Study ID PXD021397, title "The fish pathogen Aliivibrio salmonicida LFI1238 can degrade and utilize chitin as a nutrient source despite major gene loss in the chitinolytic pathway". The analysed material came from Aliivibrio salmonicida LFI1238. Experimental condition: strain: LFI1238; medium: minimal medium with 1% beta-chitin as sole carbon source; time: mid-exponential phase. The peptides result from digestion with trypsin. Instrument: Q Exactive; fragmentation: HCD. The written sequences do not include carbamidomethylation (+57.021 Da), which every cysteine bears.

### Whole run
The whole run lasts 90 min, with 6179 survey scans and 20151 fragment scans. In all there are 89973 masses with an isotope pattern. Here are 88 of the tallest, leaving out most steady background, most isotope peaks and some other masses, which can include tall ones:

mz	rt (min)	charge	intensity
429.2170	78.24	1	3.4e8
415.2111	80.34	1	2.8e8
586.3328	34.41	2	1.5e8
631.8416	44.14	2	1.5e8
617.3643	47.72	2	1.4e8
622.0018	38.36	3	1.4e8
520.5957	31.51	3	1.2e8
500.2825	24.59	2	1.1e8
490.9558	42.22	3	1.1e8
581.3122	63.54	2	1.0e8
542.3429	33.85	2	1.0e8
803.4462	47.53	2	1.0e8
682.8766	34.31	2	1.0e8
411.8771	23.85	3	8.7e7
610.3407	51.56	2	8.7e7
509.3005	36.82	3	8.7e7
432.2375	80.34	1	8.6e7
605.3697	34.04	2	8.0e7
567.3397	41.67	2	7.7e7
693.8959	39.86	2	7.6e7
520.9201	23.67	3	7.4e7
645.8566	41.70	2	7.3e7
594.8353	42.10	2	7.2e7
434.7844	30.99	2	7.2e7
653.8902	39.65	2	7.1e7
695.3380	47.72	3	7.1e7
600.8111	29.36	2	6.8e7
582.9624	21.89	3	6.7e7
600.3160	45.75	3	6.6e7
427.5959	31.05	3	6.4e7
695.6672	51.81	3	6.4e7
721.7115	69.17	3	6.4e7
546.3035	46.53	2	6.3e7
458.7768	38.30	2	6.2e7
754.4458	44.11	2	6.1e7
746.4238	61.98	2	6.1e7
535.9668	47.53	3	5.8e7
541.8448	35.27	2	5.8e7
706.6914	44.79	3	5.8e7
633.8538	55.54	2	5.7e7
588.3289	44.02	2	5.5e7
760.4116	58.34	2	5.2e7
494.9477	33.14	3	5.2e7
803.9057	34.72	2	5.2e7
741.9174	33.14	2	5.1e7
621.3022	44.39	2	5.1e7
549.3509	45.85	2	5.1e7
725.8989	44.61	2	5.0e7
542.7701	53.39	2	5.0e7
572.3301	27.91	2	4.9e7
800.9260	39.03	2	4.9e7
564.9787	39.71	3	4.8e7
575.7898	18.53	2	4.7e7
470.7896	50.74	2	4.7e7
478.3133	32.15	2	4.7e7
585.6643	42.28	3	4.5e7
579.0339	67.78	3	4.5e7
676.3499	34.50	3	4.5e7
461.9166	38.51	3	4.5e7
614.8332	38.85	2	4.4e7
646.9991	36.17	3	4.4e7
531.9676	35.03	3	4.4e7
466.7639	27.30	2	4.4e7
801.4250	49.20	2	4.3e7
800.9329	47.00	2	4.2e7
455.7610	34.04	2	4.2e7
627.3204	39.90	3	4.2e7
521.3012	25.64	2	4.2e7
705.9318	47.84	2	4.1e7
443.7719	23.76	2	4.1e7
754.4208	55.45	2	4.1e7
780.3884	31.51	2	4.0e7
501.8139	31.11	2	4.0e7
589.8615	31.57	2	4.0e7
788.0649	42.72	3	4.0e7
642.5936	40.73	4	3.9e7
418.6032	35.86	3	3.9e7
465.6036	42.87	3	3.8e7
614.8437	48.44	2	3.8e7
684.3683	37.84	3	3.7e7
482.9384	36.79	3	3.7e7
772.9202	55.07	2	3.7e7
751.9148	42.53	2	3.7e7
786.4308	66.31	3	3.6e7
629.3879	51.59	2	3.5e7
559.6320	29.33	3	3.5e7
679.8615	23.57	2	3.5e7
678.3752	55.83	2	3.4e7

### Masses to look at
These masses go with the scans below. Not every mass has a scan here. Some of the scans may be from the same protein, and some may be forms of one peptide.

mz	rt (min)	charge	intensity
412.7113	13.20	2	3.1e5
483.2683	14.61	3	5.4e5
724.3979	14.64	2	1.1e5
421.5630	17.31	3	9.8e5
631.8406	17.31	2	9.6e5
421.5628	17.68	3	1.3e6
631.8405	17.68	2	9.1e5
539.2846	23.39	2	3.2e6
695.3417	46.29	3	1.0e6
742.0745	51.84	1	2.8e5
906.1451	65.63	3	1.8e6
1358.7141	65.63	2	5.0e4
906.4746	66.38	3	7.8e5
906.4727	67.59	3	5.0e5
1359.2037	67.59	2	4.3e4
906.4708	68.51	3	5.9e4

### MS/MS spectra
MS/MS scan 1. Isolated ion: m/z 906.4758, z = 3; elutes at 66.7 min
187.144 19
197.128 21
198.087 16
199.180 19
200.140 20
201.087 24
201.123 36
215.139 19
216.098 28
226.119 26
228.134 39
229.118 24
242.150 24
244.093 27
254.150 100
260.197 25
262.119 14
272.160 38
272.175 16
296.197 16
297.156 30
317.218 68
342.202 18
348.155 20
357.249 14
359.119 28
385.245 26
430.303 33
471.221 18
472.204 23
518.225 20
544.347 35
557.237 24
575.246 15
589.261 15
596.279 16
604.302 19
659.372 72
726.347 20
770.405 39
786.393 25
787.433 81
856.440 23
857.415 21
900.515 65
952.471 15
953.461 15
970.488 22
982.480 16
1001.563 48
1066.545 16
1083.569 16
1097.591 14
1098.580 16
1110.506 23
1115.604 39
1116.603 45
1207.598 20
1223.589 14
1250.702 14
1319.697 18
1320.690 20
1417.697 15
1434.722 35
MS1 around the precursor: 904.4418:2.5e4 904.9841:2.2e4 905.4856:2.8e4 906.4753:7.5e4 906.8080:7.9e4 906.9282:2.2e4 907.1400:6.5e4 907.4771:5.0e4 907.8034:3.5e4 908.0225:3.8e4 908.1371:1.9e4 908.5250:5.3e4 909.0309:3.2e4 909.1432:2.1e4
Putative peptide: ASLLDDQLNLSLN[+0.9840]GFNTLQDNLGIK [highly likely]
From: TonB-dependent iron-siderophore receptor (VSAL_I0137, B6EP95)
Matched peaks: 260.197 is y(2) | 317.218 is y(3) | 430.303 is y(4) | 544.347 is y(5) | 659.372 is y(6) | 787.433 is y(7) | 900.515 is y(8) | 1001.563 is y(9) | 1115.604 is y(10) | 1319.697 is y(12) | 1434.722 is y(13) | 272.160 is b(3) | 385.245 is b(4) | 856.440 is b(8) | 970.488 is b(9) | 1083.569 is b(10) | 770.405 is y(7)-NH3 | 1097.591 is y(10)-H2O | 1098.580 is y(10)-NH3 | 1417.697 is y(13)-NH3 | 254.150 is b(3)-H2O | 952.471 is b(9)-H2O | 953.461 is b(9)-NH3 | 1066.545 is b(10)-NH3 | 357.249 is a(4) | 187.144 is int(TL-CO) | 197.128 is int(TL-H2O) | 198.087 is int(NT-H2O) | 200.140 is int(LN-CO) | 201.123 is int(SL) | 215.139 is int(TL) | 216.098 is int(NT) | 228.134 is int(LN) | 229.118 is int(LD) | 242.150 is int(QL) | 244.093 is int(DQ) | 262.119 is int(FN) | 342.202 is int(LLD) | 359.119 is int(DDQ) | 471.221 is int(DQLN) | 472.204 is int(LDDQ) | 1116.603 is y(10) 13C | 1320.690 is y(12) 13C

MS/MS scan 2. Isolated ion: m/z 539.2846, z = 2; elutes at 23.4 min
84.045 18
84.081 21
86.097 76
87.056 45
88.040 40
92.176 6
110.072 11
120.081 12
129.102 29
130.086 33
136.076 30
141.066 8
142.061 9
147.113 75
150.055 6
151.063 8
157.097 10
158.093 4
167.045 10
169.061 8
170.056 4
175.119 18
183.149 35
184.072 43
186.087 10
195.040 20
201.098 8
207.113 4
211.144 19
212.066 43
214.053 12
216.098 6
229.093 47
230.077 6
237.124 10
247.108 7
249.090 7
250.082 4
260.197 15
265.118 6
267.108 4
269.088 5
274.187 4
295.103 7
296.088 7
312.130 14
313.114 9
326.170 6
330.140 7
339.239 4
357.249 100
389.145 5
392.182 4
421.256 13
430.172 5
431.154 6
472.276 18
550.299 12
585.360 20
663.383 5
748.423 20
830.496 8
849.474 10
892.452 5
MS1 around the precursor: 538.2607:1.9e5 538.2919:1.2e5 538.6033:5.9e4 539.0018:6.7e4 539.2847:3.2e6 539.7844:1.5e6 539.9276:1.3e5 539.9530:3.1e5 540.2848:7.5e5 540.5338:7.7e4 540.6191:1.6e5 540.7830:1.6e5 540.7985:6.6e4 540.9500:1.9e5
Putative peptide: NNTYLDPIK [almost certain]
From: TonB-dependent iron-siderophore receptor (VSAL_I0137, B6EP95)
Matched peaks: 147.113 is y(1) | 260.197 is y(2) | 357.249 is y(3) | 472.276 is y(4) | 585.360 is y(5) | 748.423 is y(6) | 849.474 is y(7) | 229.093 is b(2) | 330.140 is b(3) | 129.102 is y(1)-H2O | 130.086 is y(1)-NH3 | 339.239 is y(3)-H2O | 212.066 is b(2)-NH3 | 312.130 is b(3)-H2O | 313.114 is b(3)-NH3 | 87.056 is a(1) | 201.098 is a(2) | 183.149 is int(PI-CO) | 211.144 is int(PI) | 216.098 is int(NT) | 237.124 is int(TY-CO) | 247.108 is int(TY-H2O) | 265.118 is int(TY) | 326.170 is int(LDP) | 392.182 is int(YLD) | 84.081 is imm K-NH3 | 86.097 is imm L/I | 88.040 is imm D | 136.076 is imm Y
Likely also present: ANDNLEFVR, charge 2, m/z 539.27; its peaks: 175.119 is y(1) | 186.087 is b(2) | 274.187 is y(2) | 421.256 is y(3) | 550.299 is y(4) | 663.383 is y(5) | 892.452 is y(7)

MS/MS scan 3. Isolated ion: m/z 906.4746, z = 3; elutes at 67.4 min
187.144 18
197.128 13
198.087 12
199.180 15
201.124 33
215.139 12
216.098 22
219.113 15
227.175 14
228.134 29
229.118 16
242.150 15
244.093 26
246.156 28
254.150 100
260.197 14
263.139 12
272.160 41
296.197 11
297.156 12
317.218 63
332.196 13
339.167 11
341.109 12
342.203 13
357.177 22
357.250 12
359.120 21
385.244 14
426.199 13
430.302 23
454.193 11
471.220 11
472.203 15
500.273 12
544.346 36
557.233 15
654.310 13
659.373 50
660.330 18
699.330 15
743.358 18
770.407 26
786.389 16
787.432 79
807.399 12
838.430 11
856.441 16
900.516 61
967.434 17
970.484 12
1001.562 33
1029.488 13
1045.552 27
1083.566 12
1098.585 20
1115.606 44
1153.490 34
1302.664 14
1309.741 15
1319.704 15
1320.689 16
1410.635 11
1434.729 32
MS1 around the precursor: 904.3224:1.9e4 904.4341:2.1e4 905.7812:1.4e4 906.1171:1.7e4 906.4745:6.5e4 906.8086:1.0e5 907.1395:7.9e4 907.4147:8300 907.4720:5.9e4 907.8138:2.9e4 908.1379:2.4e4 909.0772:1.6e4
Same precursor as scan 1. Shared peaks include scan 1's y(5), y(6), y(7), y(8), y(9), y(10), y(12) and y(13).
Putative peptide: ASLLDDQLNLSLN[+0.9840]GFNTLQDNLGIK [highly likely]
From: TonB-dependent iron-siderophore receptor (VSAL_I0137, B6EP95)
Matched peaks: 260.197 is y(2) | 317.218 is y(3) | 430.302 is y(4) | 544.346 is y(5) | 659.373 is y(6) | 787.432 is y(7) | 900.516 is y(8) | 1001.562 is y(9) | 1115.606 is y(10) | 1319.704 is y(12) | 1434.729 is y(13) | 272.160 is b(3) | 385.244 is b(4) | 500.273 is b(5) | 743.358 is b(7) | 856.441 is b(8) | 970.484 is b(9) | 1083.566 is b(10) | 770.407 is y(7)-NH3 | 1098.585 is y(10)-NH3 | 1302.664 is y(12)-NH3 | 254.150 is b(3)-H2O | 838.430 is b(8)-H2O | 357.250 is a(4) | 187.144 is int(TL-CO) | 197.128 is int(TL-H2O) | 198.087 is int(NT-H2O) | 199.180 is int(LL-CO) | 201.124 is int(SL) | 215.139 is int(TL) | 216.098 is int(NT) | 227.175 is int(LL) | 228.134 is int(LN) | 229.118 is int(LD) | 242.150 is int(QL) | 244.093 is int(DQ) | 342.203 is int(LLD) | 357.177 is int(DQL) | 359.120 is int(DDQ) | 471.220 is int(DQLN) | 472.203 is int(LDDQ)

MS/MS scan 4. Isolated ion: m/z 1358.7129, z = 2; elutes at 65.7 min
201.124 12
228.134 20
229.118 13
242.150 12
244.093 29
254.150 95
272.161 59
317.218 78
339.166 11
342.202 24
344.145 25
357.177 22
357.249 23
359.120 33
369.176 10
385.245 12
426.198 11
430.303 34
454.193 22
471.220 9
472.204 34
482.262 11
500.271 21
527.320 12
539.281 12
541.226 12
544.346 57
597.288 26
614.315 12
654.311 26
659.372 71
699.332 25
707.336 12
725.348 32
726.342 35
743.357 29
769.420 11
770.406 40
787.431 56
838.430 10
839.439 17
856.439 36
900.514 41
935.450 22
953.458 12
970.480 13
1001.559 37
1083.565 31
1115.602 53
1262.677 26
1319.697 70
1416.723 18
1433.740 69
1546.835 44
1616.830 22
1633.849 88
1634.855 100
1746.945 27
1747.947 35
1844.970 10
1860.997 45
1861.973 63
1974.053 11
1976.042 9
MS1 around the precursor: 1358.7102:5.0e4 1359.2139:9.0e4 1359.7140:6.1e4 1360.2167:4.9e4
Compared with scan 3, this peptide measures about 0.99 Da lighter. Shared peaks include that scan's y(4), y(5), y(6), y(7), y(8), y(9), y(10) and y(12). Shifted by that mass: that scan's y(13) to 1433.740.
Putative peptide: ASLLDDQLNLSLNGFNTLQDNLGIK [almost certain]
From: TonB-dependent iron-siderophore receptor (VSAL_I0137, B6EP95)
Matched peaks: 317.218 is y(3) | 430.303 is y(4) | 544.346 is y(5) | 659.372 is y(6) | 787.431 is y(7) | 900.514 is y(8) | 1001.559 is y(9) | 1115.602 is y(10) | 1262.677 is y(11) | 1319.697 is y(12) | 1433.740 is y(13) | 1546.835 is y(14) | 1633.849 is y(15) | 1746.945 is y(16) | 1860.997 is y(17) | 1974.053 is y(18) | 272.161 is b(3) | 385.245 is b(4) | 500.271 is b(5) | 743.357 is b(7) | 856.439 is b(8) | 970.480 is b(9) | 1083.565 is b(10) | 527.320 is y(5)-NH3 | 769.420 is y(7)-H2O | 770.406 is y(7)-NH3 | 1416.723 is y(13)-NH3 | 1616.830 is y(15)-NH3 | 254.150 is b(3)-H2O | 482.262 is b(5)-H2O | 597.288 is b(6)-H2O | 725.348 is b(7)-H2O | 838.430 is b(8)-H2O | 953.458 is b(9)-NH3 | 357.249 is a(4) | 201.124 is int(SL) | 228.134 is int(LN) | 229.118 is int(LD) | 242.150 is int(QL) | 244.093 is int(DQ) | 342.202 is int(LLD) | 344.145 is int(LDD) | 357.177 is int(DQL) | 359.120 is int(DDQ) | 471.220 is int(DQLN) | 472.204 is int(LDDQ) | 1634.855 is y(15) 13C | 1747.947 is y(16) 13C

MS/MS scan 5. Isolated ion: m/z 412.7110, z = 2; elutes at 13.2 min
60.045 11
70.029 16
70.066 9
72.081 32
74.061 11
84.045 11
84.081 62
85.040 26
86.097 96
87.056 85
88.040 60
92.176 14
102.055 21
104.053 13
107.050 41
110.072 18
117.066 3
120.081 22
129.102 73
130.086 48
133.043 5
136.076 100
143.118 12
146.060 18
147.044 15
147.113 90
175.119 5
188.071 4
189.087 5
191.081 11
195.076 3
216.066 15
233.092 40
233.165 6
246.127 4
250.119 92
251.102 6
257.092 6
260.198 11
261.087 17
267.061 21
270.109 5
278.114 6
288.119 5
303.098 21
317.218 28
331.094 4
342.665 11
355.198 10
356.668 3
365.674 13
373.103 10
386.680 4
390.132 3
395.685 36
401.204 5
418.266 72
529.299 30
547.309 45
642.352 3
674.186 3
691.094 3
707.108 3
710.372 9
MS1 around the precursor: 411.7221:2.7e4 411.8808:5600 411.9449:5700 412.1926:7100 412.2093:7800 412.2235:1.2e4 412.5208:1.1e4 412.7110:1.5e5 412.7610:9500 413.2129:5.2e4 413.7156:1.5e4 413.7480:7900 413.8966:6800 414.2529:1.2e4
Putative peptide: NYETGIK [almost certain]
From: TonB-dependent iron-siderophore receptor (VSAL_I0137, B6EP95)
Matched peaks: 147.113 is y(1) | 260.198 is y(2) | 317.218 is y(3) | 418.266 is y(4) | 547.309 is y(5) | 710.372 is y(6) | 278.114 is b(2) | 129.102 is y(1)-H2O | 130.086 is y(1)-NH3 | 529.299 is y(5)-H2O | 261.087 is b(2)-NH3 | 390.132 is b(3)-NH3 | 87.056 is a(1) | 250.119 is a(2) | 270.109 is int(ETG-H2O) | 288.119 is int(ETG) | 401.204 is int(ETGI) | 74.061 is imm T | 84.045 is imm E-H2O | 84.081 is imm K-NH3 | 86.097 is imm L/I | 102.055 is imm E | 136.076 is imm Y

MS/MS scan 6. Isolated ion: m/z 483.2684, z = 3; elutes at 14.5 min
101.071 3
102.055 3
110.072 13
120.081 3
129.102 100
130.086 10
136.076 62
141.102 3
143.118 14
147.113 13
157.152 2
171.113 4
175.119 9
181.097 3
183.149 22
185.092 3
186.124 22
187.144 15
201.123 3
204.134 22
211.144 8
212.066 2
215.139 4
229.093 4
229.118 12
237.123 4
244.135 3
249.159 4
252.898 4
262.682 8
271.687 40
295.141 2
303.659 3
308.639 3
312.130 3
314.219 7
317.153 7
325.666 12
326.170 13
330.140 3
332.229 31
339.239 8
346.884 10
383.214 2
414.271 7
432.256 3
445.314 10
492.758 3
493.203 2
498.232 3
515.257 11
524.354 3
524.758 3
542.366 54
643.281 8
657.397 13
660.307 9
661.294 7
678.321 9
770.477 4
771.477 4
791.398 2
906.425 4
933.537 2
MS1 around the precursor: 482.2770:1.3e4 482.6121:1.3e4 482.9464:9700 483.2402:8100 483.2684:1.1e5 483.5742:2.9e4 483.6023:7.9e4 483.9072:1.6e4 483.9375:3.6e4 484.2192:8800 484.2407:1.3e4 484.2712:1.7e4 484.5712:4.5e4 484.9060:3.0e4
Putative peptide: GKNNTYLDPIKGK [almost certain]
From: TonB-dependent iron-siderophore receptor (VSAL_I0137, B6EP95)
Matched peaks: 147.113 is y(1) | 204.134 is y(2) | 332.229 is y(3) | 445.314 is y(4) | 542.366 is y(5) | 271.687 is y(5)++ | 657.397 is y(6) | 770.477 is y(7) | 933.537 is y(8) | 186.124 is b(2) | 515.257 is b(5) | 678.321 is b(6) | 791.398 is b(7) | 906.425 is b(8) | 129.102 is y(1)-H2O | 130.086 is y(1)-NH3 | 314.219 is y(3)-H2O | 498.232 is b(5)-NH3 | 660.307 is b(6)-H2O | 661.294 is b(6)-NH3 | 183.149 is int(PI-CO) | 201.123 is int(LD-CO) | 211.144 is int(PI) | 229.093 is int(NN) | 229.118 is int(LD) | 312.130 is int(NNT-H2O) | 326.170 is int(LDP) | 330.140 is int(NNT) | 339.239 is int(PIK) | 493.203 is int(NNTY) | 136.076 is imm Y

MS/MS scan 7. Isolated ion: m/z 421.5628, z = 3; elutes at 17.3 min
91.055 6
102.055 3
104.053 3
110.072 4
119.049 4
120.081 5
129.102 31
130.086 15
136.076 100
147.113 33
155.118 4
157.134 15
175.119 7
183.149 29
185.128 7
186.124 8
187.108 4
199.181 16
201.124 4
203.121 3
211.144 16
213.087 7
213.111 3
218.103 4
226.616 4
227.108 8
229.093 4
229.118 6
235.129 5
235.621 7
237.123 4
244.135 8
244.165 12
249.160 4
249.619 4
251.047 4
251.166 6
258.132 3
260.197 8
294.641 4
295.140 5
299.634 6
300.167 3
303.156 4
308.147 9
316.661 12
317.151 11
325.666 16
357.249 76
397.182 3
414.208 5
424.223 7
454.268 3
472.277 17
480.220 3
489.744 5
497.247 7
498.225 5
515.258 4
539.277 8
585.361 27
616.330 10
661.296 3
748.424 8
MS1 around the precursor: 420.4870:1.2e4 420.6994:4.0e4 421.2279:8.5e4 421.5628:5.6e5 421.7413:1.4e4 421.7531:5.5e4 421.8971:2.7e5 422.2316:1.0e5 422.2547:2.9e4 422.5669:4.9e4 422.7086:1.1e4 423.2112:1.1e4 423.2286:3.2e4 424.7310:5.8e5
Against scan 2, this peptide measures about 185.11 Da heavier. Recurring here: that scan's y(1), y(2), y(3), y(4), y(5) and y(6). Moved by the same mass: that scan's b(2) to 414.208 (b(4) here), b(3) to 515.258 (b(5) here).
Putative peptide: GKNNTYLDPIK [almost certain]
From: TonB-dependent iron-siderophore receptor (VSAL_I0137, B6EP95)
Matched peaks: 147.113 is y(1) | 260.197 is y(2) | 357.249 is y(3) | 472.277 is y(4) | 585.361 is y(5) | 748.424 is y(6) | 539.277 is y(9)++ | 186.124 is b(2) | 300.167 is b(3) | 414.208 is b(4) | 515.258 is b(5) | 258.132 is b(5)++ | 129.102 is y(1)-H2O | 130.086 is y(1)-NH3 | 454.268 is y(4)-H2O | 397.182 is b(4)-NH3 | 497.247 is b(5)-H2O | 498.225 is b(5)-NH3 | 249.619 is b(5)-NH3++ | 661.296 is b(6)-NH3 | 183.149 is int(PI-CO) | 201.124 is int(LD-CO) | 211.144 is int(PI) | 213.087 is int(DP) | 229.093 is int(NN) | 229.118 is int(LD) | 136.076 is imm Y

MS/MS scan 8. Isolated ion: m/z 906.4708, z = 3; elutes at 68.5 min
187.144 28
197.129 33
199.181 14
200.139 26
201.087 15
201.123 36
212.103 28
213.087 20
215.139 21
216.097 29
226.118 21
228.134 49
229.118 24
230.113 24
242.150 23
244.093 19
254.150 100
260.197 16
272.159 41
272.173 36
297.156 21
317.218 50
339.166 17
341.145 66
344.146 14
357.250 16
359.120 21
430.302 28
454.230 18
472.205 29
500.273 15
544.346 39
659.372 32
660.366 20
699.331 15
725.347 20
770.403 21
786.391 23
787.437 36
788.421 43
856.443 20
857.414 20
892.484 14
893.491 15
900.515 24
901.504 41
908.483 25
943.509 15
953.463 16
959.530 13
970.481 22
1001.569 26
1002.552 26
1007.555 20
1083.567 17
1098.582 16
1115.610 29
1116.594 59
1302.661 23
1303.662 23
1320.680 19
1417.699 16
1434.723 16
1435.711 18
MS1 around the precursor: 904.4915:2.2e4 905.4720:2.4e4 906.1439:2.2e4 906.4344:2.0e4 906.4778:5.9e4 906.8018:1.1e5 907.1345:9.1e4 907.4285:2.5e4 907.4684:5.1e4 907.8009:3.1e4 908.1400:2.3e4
Same precursor as scan 3. A modification may sit on another residue here, which would move the fragments between the two sites. Recurring here: scan 3's y(3), y(4), y(5), y(6), y(7), y(8), y(9) and y(13).
Putative peptide: ASLLDDQLNLSLNGFN[+0.9840]TLQDNLGIK [more likely than not]; alternatively ASLLDDQLNLSLNGFNTLQ[+0.9840]DNLGIK [less likely]
The peaks do not settle the modification site.
From: TonB-dependent iron-siderophore receptor (VSAL_I0137, B6EP95)
Matched peaks (first sequence): 260.197 is y(2) | 317.218 is y(3) | 430.302 is y(4) | 544.346 is y(5) | 659.372 is y(6) | 787.437 is y(7) | 900.515 is y(8) | 1001.569 is y(9) | 1116.594 is y(10) | 1320.680 is y(12) | 1434.723 is y(13) | 272.159 is b(3) | 500.273 is b(5) | 856.443 is b(8) | 970.481 is b(9) | 1083.567 is b(10) | 770.403 is y(7)-NH3 | 1098.582 is y(10)-H2O | 1302.661 is y(12)-H2O | 1303.662 is y(12)-NH3 | 1417.699 is y(13)-NH3 | 254.150 is b(3)-H2O | 725.347 is b(7)-H2O | 953.463 is b(9)-NH3 | 187.144 is int(TL-CO) | 197.129 is int(TL-H2O) | 200.139 is int(LN-CO) | 201.123 is int(SL) | 215.139 is int(TL) | 216.097 is int(DQ-CO) | 228.134 is int(LN) | 229.118 is int(LD) | 242.150 is int(QL) | 244.093 is int(DQ) | 344.146 is int(LDD) | 359.120 is int(DDQ) | 472.205 is int(LDDQ)

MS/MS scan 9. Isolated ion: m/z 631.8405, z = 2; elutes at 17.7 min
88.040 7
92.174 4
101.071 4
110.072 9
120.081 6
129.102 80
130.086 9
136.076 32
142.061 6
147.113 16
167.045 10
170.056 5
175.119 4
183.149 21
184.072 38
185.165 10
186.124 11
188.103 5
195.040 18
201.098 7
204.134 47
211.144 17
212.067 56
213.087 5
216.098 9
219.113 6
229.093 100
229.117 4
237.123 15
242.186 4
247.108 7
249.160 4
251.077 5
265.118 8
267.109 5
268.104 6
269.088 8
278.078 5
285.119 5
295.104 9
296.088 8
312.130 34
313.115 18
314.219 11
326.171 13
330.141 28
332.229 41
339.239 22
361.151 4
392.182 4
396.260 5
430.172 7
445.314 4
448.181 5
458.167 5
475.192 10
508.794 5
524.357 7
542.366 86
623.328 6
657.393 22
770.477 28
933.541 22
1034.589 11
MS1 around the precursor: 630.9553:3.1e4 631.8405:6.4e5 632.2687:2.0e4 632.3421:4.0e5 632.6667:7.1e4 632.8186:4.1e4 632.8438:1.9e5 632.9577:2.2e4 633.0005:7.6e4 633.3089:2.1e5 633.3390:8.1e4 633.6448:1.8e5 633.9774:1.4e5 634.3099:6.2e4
Compared with scan 2, this peptide measures about 185.11 Da heavier. Recurring here: that scan's b(2), b(3) and y(1). Moved by the same mass: scan 2's y(2) to 445.314 (y(4) here), y(3) to 542.366 (y(5) here), y(4) to 657.393 (y(6) here), y(5) to 770.477 (y(7) here), y(6) to 933.541 (y(8) here).
Putative peptide: NNTYLDPIKGK [almost certain]
From: TonB-dependent iron-siderophore receptor (VSAL_I0137, B6EP95)
Matched peaks: 147.113 is y(1) | 204.134 is y(2) | 332.229 is y(3) | 445.314 is y(4) | 542.366 is y(5) | 657.393 is y(6) | 770.477 is y(7) | 933.541 is y(8) | 1034.589 is y(9) | 229.093 is b(2) | 330.141 is b(3) | 129.102 is y(1)-H2O | 130.086 is y(1)-NH3 | 186.124 is y(2)-H2O | 314.219 is y(3)-H2O | 508.794 is y(9)-H2O++ | 212.067 is b(2)-NH3 | 312.130 is b(3)-H2O | 313.115 is b(3)-NH3 | 475.192 is b(4)-H2O | 201.098 is a(2) | 623.328 is precursor-NH3++ | 183.149 is int(PI-CO) | 188.103 is int(NT-CO) | 211.144 is int(PI) | 213.087 is int(DP) | 216.098 is int(NT) | 229.117 is int(LD) | 237.123 is int(TY-CO) | 242.186 is int(IK) | 247.108 is int(TY-H2O) | 265.118 is int(TY) | 326.171 is int(LDP) | 339.239 is int(PIK) | 392.182 is int(YLD) | 396.260 is int(PIKG) | 88.040 is imm D | 136.076 is imm Y

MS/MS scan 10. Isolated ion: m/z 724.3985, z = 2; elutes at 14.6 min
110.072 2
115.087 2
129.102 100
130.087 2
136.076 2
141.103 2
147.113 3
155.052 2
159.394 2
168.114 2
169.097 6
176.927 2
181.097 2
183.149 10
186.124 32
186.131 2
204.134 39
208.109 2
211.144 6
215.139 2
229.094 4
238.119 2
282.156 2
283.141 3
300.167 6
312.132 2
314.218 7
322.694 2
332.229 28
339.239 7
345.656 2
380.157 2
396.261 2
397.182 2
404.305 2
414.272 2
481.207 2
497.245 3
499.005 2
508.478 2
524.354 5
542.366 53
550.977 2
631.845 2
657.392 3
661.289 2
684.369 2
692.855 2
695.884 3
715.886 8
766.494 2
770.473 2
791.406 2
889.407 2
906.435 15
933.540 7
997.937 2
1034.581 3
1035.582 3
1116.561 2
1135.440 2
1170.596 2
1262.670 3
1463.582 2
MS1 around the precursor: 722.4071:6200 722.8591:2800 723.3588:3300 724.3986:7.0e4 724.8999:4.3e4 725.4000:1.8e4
Same neutral mass as scan 6, at another charge and at about the same time. Shared peaks include scan 6's b(8), y(1), y(2), y(3), y(5), y(6), y(7) and y(8).
Putative peptide: GKNNTYLDPIKGK [almost certain]
From: TonB-dependent iron-siderophore receptor (VSAL_I0137, B6EP95)
Matched peaks: 147.113 is y(1) | 204.134 is y(2) | 332.229 is y(3) | 542.366 is y(5) | 657.392 is y(6) | 770.473 is y(7) | 933.540 is y(8) | 1034.581 is y(9) | 1262.670 is y(11) | 631.845 is y(11)++ | 695.884 is y(12)++ | 186.124 is b(2) | 300.167 is b(3) | 791.406 is b(7) | 906.435 is b(8) | 1116.561 is b(10) | 129.102 is y(1)-H2O | 130.087 is y(1)-NH3 | 314.218 is y(3)-H2O | 168.114 is b(2)-H2O | 169.097 is b(2)-NH3 | 282.156 is b(3)-H2O | 283.141 is b(3)-NH3 | 397.182 is b(4)-NH3 | 497.245 is b(5)-H2O | 661.289 is b(6)-NH3 | 889.407 is b(8)-NH3 | 715.886 is precursor-NH3++ | 183.149 is int(PI-CO) | 211.144 is int(PI) | 229.094 is int(NN) | 339.239 is int(PIK) | 396.261 is int(PIKG) | 136.076 is imm Y | 1035.582 is y(9) 13C

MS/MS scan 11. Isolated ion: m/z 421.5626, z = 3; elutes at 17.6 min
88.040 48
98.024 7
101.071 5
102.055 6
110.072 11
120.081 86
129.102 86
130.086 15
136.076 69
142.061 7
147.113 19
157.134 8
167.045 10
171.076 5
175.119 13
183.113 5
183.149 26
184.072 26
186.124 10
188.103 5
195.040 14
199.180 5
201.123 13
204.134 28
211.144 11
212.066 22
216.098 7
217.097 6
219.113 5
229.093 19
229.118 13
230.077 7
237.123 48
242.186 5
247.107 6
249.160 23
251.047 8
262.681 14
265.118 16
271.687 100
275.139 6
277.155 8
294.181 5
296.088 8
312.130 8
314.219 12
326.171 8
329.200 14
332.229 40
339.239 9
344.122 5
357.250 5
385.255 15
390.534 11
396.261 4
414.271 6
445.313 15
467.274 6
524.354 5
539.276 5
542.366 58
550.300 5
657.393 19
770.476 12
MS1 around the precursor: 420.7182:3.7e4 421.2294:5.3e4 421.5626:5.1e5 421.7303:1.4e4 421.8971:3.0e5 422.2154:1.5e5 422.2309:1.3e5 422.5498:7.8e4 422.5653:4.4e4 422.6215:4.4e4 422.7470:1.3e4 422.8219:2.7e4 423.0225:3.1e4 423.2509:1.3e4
The same neutral mass as scan 9, in a different charge state and at about the same time. The peaks in common include that scan's b(2), y(1), y(2), y(3), y(4), y(5), y(6) and y(7).
Putative peptide: NNTYLDPIKGK [almost certain]
From: TonB-dependent iron-siderophore receptor (VSAL_I0137, B6EP95)
Matched peaks: 147.113 is y(1) | 204.134 is y(2) | 332.229 is y(3) | 445.313 is y(4) | 542.366 is y(5) | 271.687 is y(5)++ | 657.393 is y(6) | 329.200 is y(6)++ | 770.476 is y(7) | 467.274 is y(8)++ | 229.093 is b(2) | 129.102 is y(1)-H2O | 130.086 is y(1)-NH3 | 186.124 is y(2)-H2O | 314.219 is y(3)-H2O | 212.066 is b(2)-NH3 | 312.130 is b(3)-H2O | 326.171 is int(LDP) | 339.239 is int(PIK) | 396.261 is int(PIKG) | 88.040 is imm D | 136.076 is imm Y

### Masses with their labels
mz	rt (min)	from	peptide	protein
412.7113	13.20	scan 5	NYETGIK	TonB-dependent iron-siderophore receptor (B6EP95)
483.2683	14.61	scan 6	GKNNTYLDPIKGK	TonB-dependent iron-siderophore receptor (B6EP95)
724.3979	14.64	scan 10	GKNNTYLDPIKGK	TonB-dependent iron-siderophore receptor (B6EP95)
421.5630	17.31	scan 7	GKNNTYLDPIK	TonB-dependent iron-siderophore receptor (B6EP95)
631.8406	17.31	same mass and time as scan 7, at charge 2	GKNNTYLDPIK	TonB-dependent iron-siderophore receptor (B6EP95)
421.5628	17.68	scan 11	NNTYLDPIKGK	TonB-dependent iron-siderophore receptor (B6EP95)
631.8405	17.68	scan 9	NNTYLDPIKGK	TonB-dependent iron-siderophore receptor (B6EP95)
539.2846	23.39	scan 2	NNTYLDPIK	TonB-dependent iron-siderophore receptor (B6EP95)
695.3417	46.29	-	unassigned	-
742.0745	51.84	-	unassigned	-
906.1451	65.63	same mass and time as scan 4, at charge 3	ASLLDDQLNLSLNGFNTLQDNLGIK	TonB-dependent iron-siderophore receptor (B6EP95)
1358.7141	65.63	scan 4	ASLLDDQLNLSLNGFNTLQDNLGIK	TonB-dependent iron-siderophore receptor (B6EP95)
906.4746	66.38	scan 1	ASLLDDQLNLSLN[+0.9840]GFNTLQDNLGIK	TonB-dependent iron-siderophore receptor (B6EP95)
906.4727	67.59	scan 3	ASLLDDQLNLSLN[+0.9840]GFNTLQDNLGIK	TonB-dependent iron-siderophore receptor (B6EP95)
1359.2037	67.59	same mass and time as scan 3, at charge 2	ASLLDDQLNLSLN[+0.9840]GFNTLQDNLGIK	TonB-dependent iron-siderophore receptor (B6EP95)
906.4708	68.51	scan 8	ASLLDDQLNLSLNGFN[+0.9840]TLQDNLGIK (site uncertain)	TonB-dependent iron-siderophore receptor (B6EP95)

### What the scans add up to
- Scans 1, 2, 3, 4, 5, 6, 7, 8, 9, 10 and 11: 6 peptides of TonB-dependent iron-siderophore receptor (VSAL_I0137, B6EP95). These scans cover residues 511-555 of its 721 residues.